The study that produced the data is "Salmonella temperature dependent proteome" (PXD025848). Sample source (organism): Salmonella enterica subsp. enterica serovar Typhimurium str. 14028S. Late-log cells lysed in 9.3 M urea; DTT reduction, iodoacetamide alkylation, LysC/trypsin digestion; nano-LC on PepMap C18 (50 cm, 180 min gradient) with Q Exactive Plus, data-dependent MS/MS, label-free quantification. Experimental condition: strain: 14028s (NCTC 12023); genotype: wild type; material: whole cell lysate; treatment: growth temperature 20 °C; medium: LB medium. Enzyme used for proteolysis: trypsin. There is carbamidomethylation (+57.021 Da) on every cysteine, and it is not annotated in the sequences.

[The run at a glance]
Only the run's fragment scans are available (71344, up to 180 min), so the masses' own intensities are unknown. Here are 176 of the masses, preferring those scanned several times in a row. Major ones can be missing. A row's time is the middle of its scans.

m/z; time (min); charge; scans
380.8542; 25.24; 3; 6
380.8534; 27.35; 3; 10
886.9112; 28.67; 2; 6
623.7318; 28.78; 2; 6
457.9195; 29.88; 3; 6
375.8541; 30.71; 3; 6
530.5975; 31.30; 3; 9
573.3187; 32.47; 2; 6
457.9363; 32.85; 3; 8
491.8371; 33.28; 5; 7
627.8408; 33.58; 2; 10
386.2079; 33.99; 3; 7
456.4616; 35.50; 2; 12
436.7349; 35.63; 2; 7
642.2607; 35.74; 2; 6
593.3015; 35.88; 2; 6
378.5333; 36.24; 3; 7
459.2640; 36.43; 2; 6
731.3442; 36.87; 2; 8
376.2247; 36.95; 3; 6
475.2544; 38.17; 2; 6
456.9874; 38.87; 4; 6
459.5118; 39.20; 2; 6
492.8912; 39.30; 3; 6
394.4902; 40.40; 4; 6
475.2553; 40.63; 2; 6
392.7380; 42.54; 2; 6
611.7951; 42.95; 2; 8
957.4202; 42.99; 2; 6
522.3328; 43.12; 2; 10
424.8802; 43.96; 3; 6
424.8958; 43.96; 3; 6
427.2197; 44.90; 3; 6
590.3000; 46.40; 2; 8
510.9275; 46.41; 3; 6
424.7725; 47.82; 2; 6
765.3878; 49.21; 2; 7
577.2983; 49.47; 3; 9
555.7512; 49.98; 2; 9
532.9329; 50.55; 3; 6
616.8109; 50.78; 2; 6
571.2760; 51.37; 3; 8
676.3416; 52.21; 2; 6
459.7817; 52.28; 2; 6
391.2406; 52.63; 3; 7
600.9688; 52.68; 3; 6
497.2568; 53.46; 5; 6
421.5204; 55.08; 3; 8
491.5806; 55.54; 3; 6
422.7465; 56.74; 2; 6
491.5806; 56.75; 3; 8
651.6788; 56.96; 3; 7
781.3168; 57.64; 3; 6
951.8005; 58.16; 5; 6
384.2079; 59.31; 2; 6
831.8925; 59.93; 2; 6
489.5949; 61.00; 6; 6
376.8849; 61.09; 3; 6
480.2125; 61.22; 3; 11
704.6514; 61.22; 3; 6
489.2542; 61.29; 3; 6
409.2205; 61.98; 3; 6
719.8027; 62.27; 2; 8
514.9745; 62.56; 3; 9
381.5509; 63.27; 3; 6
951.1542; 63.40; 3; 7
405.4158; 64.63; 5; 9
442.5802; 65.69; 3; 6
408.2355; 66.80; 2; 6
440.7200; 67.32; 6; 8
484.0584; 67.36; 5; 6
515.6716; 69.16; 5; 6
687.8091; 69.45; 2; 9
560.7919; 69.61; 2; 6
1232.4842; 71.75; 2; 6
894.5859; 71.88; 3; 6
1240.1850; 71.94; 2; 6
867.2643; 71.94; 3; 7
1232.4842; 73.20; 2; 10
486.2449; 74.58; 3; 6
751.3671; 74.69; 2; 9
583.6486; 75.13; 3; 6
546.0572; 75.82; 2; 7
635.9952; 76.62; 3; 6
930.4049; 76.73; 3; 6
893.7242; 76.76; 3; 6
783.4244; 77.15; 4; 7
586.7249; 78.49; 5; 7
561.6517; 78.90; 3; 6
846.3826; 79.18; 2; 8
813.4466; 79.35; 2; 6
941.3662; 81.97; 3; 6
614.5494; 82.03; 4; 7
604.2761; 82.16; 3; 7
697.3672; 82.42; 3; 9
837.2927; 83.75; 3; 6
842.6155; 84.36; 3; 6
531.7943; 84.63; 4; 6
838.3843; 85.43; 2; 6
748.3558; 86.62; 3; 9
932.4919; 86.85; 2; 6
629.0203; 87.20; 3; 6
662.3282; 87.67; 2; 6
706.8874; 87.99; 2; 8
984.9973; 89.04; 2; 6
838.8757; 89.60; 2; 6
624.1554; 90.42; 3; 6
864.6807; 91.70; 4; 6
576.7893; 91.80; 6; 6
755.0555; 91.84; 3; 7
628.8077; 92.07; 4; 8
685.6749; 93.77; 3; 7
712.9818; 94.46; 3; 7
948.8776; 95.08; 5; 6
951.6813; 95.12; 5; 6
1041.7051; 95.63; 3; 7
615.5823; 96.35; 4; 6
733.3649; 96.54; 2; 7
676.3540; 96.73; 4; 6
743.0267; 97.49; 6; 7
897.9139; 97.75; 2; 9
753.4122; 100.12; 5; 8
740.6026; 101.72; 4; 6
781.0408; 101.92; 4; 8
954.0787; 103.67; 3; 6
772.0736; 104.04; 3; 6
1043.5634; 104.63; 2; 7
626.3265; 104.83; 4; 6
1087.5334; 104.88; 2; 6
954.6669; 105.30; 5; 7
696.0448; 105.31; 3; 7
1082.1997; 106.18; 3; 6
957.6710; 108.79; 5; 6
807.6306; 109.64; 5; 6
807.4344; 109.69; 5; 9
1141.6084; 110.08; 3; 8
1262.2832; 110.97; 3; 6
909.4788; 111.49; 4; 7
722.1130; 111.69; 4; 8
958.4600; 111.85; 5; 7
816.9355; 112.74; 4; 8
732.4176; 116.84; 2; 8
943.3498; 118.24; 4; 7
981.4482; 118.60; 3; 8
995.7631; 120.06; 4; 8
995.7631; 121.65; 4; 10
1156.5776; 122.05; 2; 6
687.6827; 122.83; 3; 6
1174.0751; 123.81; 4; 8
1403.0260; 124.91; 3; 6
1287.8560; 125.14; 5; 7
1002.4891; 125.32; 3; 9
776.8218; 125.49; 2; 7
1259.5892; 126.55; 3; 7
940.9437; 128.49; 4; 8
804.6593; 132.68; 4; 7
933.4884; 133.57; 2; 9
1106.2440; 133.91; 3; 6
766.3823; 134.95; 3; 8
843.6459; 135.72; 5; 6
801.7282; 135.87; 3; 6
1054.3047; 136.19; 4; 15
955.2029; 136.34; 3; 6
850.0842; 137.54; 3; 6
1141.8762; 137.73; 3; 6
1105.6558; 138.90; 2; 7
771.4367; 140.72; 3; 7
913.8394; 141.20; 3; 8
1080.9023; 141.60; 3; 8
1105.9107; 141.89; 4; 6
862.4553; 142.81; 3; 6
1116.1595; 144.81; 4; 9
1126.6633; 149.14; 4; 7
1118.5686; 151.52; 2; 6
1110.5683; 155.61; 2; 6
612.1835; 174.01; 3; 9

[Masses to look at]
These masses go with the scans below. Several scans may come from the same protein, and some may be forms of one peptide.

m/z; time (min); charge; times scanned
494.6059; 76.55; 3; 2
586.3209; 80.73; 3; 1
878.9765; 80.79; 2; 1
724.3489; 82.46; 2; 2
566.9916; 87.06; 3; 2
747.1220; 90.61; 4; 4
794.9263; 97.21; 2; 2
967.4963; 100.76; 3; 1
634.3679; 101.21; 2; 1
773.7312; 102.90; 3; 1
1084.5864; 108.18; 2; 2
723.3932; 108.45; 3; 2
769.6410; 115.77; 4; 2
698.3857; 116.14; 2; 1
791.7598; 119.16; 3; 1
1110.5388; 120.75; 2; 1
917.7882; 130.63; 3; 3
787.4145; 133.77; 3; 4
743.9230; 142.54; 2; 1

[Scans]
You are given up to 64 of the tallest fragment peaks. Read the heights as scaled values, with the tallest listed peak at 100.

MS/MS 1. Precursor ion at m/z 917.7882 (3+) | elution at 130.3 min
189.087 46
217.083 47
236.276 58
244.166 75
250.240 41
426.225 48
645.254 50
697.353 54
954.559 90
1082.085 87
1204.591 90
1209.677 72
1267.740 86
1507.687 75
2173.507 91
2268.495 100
Explained peaks:
ion	m/z
y2	244.166
y8	954.559
y11	1267.740
y18++	1082.085
b2	217.083
a2	189.087
Peptide matches:
  SEQDEMFLDFNKEAIQNLIELPK (about even)

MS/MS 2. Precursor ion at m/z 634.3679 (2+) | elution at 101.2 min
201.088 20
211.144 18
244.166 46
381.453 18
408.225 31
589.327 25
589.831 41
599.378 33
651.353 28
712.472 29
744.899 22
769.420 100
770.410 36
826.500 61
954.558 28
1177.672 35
Explained peaks:
ion	m/z
y2	244.166
y5	599.378
y6	712.472
y7	826.500
y8	954.558
b2	201.088
b6-H2O	651.353
int LP	211.144
Peptide matches:
  EAIQNLIELPK (almost certain)

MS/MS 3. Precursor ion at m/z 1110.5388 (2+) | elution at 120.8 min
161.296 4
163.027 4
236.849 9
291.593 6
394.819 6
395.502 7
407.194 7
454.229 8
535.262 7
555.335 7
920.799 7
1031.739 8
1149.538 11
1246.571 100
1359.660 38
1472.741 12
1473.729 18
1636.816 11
Explained peaks:
ion	m/z
y4	535.262
y11	1246.571
y12	1359.660
y13	1472.741
int PENL	454.229
Peptide matches:
  MPENLYILPGDVDLDICSR (highly likely)

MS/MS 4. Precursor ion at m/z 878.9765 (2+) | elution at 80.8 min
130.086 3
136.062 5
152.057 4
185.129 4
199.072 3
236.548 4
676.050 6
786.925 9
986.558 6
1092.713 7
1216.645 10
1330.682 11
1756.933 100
Explained peaks:
ion	m/z
y9	986.558
y11	1216.645
y12	1330.682
y14++	786.925
b2	185.129
y1-NH3	130.086
p	1756.933
Peptide matches:
  ALLENTELGAREIAEK (highly likely)

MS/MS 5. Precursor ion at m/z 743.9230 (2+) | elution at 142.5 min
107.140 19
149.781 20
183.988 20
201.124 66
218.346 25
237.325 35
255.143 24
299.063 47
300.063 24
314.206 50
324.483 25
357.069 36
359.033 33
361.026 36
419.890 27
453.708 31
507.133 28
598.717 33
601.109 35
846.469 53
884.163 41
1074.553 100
Explained peaks:
ion	m/z
y8	846.469
y10	1074.553
b2	201.124
b3	314.206
Peptide matches:
  SLLVDLIASLEADK (highly likely)

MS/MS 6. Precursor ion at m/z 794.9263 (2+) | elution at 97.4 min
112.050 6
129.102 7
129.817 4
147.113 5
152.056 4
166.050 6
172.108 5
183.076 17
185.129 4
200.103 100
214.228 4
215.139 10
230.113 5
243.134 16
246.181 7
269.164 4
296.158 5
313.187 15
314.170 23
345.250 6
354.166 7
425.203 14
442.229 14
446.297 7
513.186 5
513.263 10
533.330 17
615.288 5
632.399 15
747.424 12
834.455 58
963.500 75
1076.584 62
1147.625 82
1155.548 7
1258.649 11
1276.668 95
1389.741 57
Explained peaks:
ion	m/z
y1	147.113
y2	246.181
y3	345.250
y4	446.297
y5	533.330
y6	632.399
y7	747.424
y8	834.455
y9	963.500
y10	1076.584
y11	1147.625
y12	1276.668
y13	1389.741
b2	200.103
b3	313.187
b4	442.229
b5	513.263
y1-H2O	129.102
y12-H2O	1258.649
b2-NH3	183.076
b3-NH3	296.158
b4-NH3	425.203
a2	172.108
int AL	185.129
int IE-CO	215.139
int IE	243.134
int IEA	314.170
Peptide matches:
  AQIEALESDVSTVVK (almost certain)

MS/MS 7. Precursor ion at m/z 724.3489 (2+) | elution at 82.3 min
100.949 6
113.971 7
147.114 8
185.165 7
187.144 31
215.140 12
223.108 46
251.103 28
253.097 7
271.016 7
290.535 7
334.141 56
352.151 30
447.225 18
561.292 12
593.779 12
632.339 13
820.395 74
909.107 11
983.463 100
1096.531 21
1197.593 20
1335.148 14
Explained peaks:
ion	m/z
y1	147.114
y5	561.292
y6	632.339
y8	820.395
y9	983.463
y10	1096.531
y11	1197.593
b2	251.103
b3	352.151
b3-H2O	334.141
b4-H2O	447.225
a2	223.108
int TI-CO	187.144
int TI	215.140
Peptide matches:
  SYTIYGMATQANK (almost certain)

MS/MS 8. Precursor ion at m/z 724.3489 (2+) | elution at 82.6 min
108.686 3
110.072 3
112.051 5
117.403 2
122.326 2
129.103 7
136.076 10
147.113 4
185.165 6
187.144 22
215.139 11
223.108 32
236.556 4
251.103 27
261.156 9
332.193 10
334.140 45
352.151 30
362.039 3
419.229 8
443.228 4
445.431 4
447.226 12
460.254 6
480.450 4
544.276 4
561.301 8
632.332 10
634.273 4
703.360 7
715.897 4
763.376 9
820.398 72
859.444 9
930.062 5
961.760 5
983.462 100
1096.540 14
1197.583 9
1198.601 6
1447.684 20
Same precursor as scan 7 and at about the same time. Shared peaks include scan 7's b3, y1, y5, y6, y8, y9, y10 and y11.
Explained peaks:
ion	m/z
y1	147.113
y2	261.156
y3	332.193
y4	460.254
y5	561.301
y6	632.332
y7	763.376
y8	820.398
y9	983.462
y10	1096.540
y11	1197.583
b2	251.103
b3	352.151
y1-H2O	129.103
y4-NH3	443.228
y5-NH3	544.276
b3-H2O	334.140
b4-H2O	447.226
a2	223.108
p	1447.684
int TI-CO	187.144
int TI	215.139
immonium Y	136.076
Peptide matches:
  SYTIYGMATQANK (almost certain)

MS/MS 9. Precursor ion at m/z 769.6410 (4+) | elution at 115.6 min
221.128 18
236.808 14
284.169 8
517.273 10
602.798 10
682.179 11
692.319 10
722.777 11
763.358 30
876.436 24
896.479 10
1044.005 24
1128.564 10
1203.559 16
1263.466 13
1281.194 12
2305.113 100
Explained peaks:
ion	m/z
y5	692.319
y6	763.358
y7	876.436
b20++	1044.005
Peptide matches:
  TYEVKPDEPFLFHAAAGGVGLIACQWAK (about even)

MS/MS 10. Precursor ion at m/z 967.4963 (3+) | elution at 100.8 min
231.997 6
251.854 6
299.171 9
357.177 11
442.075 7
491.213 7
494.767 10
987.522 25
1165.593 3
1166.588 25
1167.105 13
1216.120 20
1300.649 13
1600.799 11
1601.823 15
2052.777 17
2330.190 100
Explained peaks:
ion	m/z
y9	987.522
y12	1300.649
y21	2330.190
y21++	1165.593
y22++	1216.120
b3	357.177
Peptide matches:
  LENITPVQSRVEAYPSEPPFDGVISR (less likely)
  LENLTPVQSRVEAYPSEPPFDGVISR (less likely)
These differ only by I and L, which have the same mass.

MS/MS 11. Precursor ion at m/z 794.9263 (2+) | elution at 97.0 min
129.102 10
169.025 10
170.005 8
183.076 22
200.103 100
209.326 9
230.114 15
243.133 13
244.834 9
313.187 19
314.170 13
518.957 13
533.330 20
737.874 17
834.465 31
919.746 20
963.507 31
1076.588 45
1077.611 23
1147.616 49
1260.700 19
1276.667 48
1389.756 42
Same precursor as scan 6 and at about the same time. The peaks in common include that scan's b3, y5, y8, y9, y10, y11, y12 and y13.
Explained peaks:
ion	m/z
y5	533.330
y8	834.465
y9	963.507
y10	1076.588
y11	1147.616
y12	1276.667
y13	1389.756
b2	200.103
b3	313.187
y1-H2O	129.102
b2-NH3	183.076
int IE	243.133
int IEA	314.170
Peptide matches:
  AQIEALESDVSTVVK (almost certain)

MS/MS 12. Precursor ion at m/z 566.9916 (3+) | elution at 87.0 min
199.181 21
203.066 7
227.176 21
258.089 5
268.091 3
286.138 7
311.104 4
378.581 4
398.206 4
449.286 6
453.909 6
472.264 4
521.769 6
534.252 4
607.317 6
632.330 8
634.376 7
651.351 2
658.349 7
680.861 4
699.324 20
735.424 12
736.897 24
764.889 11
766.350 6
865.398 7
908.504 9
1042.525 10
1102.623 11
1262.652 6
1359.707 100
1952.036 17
Explained peaks:
ion	m/z
y11	1102.623
y12	1262.652
y13	1359.707
y13+++	453.909
y14++	736.897
b2	227.176
a2	199.181
int PC	258.089
Peptide matches:
  IIIPCTADAASIRGIK (highly likely)

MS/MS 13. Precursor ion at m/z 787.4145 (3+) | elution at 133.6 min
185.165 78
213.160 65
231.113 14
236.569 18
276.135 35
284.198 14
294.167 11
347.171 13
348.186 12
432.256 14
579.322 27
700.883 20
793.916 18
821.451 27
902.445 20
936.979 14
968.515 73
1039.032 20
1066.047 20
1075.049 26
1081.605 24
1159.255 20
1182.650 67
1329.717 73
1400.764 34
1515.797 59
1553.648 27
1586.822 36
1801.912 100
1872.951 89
Explained peaks:
ion	m/z
y3	432.256
y4	579.322
y6	821.451
y7	968.515
y8	1081.605
y9	1182.650
y10	1329.717
y11	1400.764
y11++	700.883
y12	1515.797
y13	1586.822
y13++	793.916
y16	1801.912
y17	1872.951
y17++	936.979
y19++	1039.032
b2	213.160
b3	284.198
a2	185.165
int AGF	276.135
int AGFA	347.171
Peptide matches:
  VIAGFAGGTADAFTLFELFERK (almost certain)

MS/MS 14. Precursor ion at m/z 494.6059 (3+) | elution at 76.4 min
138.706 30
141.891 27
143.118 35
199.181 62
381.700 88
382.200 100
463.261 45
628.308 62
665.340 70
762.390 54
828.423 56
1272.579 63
Explained peaks:
ion	m/z
y5	628.308
y7	828.423
a2	199.181
Peptide matches:
  LLADAGISLTDHQK (about even)

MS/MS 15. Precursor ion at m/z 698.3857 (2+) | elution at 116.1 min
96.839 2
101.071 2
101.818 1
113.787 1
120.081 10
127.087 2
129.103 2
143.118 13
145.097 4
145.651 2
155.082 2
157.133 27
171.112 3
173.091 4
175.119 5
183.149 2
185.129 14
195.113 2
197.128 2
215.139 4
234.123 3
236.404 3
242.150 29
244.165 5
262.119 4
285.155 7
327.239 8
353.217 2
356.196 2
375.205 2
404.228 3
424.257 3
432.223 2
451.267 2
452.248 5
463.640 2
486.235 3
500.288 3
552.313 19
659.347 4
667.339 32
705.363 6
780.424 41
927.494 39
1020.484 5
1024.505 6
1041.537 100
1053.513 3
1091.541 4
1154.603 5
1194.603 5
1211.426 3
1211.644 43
Explained peaks:
ion	m/z
y1	175.119
y3	451.267
y4	552.313
y5	667.339
y6	780.424
y7	927.494
y8	1041.537
y10	1211.644
b2	185.129
b3	242.150
y8-NH3	1024.505
y10-NH3	1194.603
b5-NH3	452.248
b10-NH3	1091.541
a2	157.133
int IG-CO	143.118
int IG	171.112
int NF-CO	234.123
int NF	262.119
int GIN	285.155
int INF	375.205
int GINF	432.223
immonium F	120.081
Peptide matches:
  AIGINFIDTYIR (almost certain)

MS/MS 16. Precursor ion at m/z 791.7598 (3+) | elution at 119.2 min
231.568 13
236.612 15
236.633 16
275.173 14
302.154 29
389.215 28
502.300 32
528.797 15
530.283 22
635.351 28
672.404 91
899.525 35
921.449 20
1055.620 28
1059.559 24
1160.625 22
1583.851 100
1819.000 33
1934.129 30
Explained peaks:
ion	m/z
y2	275.173
y3	389.215
y4	502.300
y6	672.404
y8	899.525
y10	1055.620
b3	302.154
Peptide matches:
  GLMVSFGNASGPVTGVNLGILNQK (highly likely)

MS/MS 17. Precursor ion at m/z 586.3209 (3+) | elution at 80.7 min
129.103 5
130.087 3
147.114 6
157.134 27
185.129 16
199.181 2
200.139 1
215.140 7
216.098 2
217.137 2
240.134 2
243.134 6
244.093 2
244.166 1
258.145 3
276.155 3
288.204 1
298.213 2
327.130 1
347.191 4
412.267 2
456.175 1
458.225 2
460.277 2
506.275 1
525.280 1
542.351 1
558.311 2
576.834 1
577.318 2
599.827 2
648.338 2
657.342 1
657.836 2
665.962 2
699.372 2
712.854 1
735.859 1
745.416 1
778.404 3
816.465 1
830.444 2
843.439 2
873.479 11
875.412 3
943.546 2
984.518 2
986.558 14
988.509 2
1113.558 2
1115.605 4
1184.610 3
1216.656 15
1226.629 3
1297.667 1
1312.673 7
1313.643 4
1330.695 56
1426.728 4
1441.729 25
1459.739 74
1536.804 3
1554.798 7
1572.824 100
Same neutral mass as scan 4, at another charge and at about the same time. Shared peaks include that scan's b2, y9, y11 and y12.
Explained peaks:
ion	m/z
y1	147.114
y2	276.155
y3	347.191
y4	460.277
y6	745.416
y7	816.465
y8	873.479
y9	986.558
y10	1115.605
y10++	558.311
y11	1216.656
y12	1330.695
y13	1459.739
y14	1572.824
b2	185.129
b3	298.213
b12	1297.667
y1-H2O	129.103
y1-NH3	130.087
y2-H2O	258.145
y11-H2O++	599.827
y12-H2O	1312.673
y12-NH3++	657.342
y13-H2O	1441.729
y14-H2O	1554.798
y14-NH3++	778.404
a2	157.134
int LE-CO	215.140
int NT	216.098
int LE	243.134
int EN	244.093
int LENT	458.225
Peptide matches:
  ALLENTELGAREIAEK (almost certain)

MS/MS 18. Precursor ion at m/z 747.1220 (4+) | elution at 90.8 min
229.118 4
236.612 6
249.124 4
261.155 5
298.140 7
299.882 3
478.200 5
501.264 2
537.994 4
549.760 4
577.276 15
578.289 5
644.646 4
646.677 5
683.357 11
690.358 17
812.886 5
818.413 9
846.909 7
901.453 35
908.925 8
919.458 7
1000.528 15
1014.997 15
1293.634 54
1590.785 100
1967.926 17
Explained peaks:
ion	m/z
y2	261.155
y11	1293.634
y14	1590.785
y17	1967.926
b5	478.200
b6	577.276
b7	690.358
b8	818.413
b9	919.458
b16++	846.909
b9-H2O	901.453
b10-H2O	1000.528
b10-NH3++	501.264
int EV	229.118
int FT	249.124
int PAE	298.140
Peptide matches:
  HGGPEVLQTVEFTPAEPAEHEIQVENK (highly likely)

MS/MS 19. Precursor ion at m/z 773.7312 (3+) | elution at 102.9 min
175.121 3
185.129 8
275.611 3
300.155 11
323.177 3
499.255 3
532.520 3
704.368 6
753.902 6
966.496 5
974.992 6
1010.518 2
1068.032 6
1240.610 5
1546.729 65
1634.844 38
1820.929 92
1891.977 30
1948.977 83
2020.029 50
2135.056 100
Explained peaks:
ion	m/z
y1	175.121
y11++	704.368
y12++	753.902
y13	1634.844
y14	1820.929
y15	1891.977
y16	1948.977
y16++	974.992
y17	2020.029
y17++	1010.518
y18	2135.056
y18++	1068.032
b2	185.129
b3	300.155
b6	499.255
y16-NH3++	966.496
Peptide matches:
  ALDAGAWQVINYREESIVER (highly likely)

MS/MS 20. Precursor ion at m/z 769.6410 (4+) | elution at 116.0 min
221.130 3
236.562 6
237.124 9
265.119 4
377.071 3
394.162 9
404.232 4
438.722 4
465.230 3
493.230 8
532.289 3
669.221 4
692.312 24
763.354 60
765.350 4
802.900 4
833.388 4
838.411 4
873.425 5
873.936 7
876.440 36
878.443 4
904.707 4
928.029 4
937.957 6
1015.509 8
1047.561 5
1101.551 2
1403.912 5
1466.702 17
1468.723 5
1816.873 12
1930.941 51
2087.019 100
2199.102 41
Explained peaks:
ion	m/z
y3	404.232
y4	532.289
y5	692.312
y6	763.354
y7	876.440
y7++	438.722
b2	265.119
b3	394.162
b4	493.230
b7	833.388
b12	1466.702
b15++	873.425
b16	1816.873
b18	1930.941
b19++	1015.509
b20	2087.019
a2	237.124
Peptide matches:
  TYEVKPDEPFLFHAAAGGVGLIACQWAK (almost certain)

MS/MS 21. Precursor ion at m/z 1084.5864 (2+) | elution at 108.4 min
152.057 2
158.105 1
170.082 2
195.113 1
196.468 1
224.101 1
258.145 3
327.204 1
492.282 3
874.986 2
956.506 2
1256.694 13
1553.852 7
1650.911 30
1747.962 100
Explained peaks:
ion	m/z
y14	1256.694
y17	1553.852
y18	1650.911
y19	1747.962
b3	258.145
int PP	195.113
int AGVV	327.204
int PPPSL	492.282
Peptide matches:
  SGLYPPPSLPAGLGTEAAGVVSK (about even)

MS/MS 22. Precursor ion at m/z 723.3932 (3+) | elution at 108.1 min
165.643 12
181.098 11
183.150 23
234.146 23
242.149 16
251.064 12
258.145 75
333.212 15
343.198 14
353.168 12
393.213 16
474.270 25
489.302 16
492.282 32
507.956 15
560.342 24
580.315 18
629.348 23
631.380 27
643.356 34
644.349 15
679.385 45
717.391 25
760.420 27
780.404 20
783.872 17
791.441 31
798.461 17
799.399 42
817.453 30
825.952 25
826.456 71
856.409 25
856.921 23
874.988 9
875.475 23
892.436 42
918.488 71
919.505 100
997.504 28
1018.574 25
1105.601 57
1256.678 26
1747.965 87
Explained peaks:
ion	m/z
y2	234.146
y3	333.212
y5	489.302
y6	560.342
y7	631.380
y8	760.420
y10	918.488
y13++	580.315
y14	1256.678
y18++	825.952
y19	1747.965
b3	258.145
b8	799.399
y18-NH3++	817.453
p-H2O+++	717.391
int AGL	242.149
int GVVS	343.198
int PPPSL	492.282
Peptide matches:
  SGLYPPPSLPAGLGTEAAGVVSK (almost certain)

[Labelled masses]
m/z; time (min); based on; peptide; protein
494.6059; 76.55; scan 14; LLADAGISLTDHQK (uncertain); rsmG, if the peptide is right
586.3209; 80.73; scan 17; ALLENTELGAREIAEK; hslV
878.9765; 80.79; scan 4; ALLENTELGAREIAEK; hslV
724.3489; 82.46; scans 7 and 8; SYTIYGMATQANK; AAA domain-containing protein (A0A0F6B088)
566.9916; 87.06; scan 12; IIIPCTADAASIRGIK; AAA domain-containing protein (A0A0F6B088)
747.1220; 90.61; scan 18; HGGPEVLQTVEFTPAEPAEHEIQVENK; qor
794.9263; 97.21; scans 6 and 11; AQIEALESDVSTVVK; AAA domain-containing protein (A0A0F6B088)
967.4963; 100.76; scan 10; LENITPVQSRVEAYPSEPPFDGVISR (only a guess); rsmG, if the peptide is right
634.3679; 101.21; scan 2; EAIQNLIELPK; AAA domain-containing protein (A0A0F6B088)
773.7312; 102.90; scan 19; ALDAGAWQVINYREESIVER; qor
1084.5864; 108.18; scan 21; SGLYPPPSLPAGLGTEAAGVVSK (uncertain); qor, if the peptide is right
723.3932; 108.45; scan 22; SGLYPPPSLPAGLGTEAAGVVSK; qor
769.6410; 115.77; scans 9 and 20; TYEVKPDEPFLFHAAAGGVGLIACQWAK; qor
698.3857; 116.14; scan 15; AIGINFIDTYIR; qor
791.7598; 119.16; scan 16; GLMVSFGNASGPVTGVNLGILNQK; qor
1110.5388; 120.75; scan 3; MPENLYILPGDVDLDICSR; AAA domain-containing protein (A0A0F6B088)
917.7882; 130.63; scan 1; SEQDEMFLDFNKEAIQNLIELPK (uncertain); AAA domain-containing protein (A0A0F6B088), if the peptide is right
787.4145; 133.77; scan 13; VIAGFAGGTADAFTLFELFERK; hslV
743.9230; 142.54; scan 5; SLLVDLIASLEADK; AAA domain-containing protein (A0A0F6B088)

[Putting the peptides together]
- Scans 2, 3, 5, 6, 7, 8, 11 and 12: 6 peptides of AAA domain-containing protein (STM14_1428, A0A0F6B088). These scans cover residues 122-140, 159-172, 203-218, 244-254 and 332-359 of its 361 residues. Scan 1 may belong here too.
- Scans 4, 13 and 17: 2 peptides of ATP-dependent protease subunit HslV (hslV, P0A271). These scans cover residues 43-64 and 136-151 of its 176 residues.
- Scans 15, 16, 18, 19, 20 and 22: 6 peptides of Quinone oxidoreductase (qor, P40783). These scans cover residues 10-71, 135-162, 181-200 and 233-256 of its 327 residues. Scans 9 and 21 may belong here too.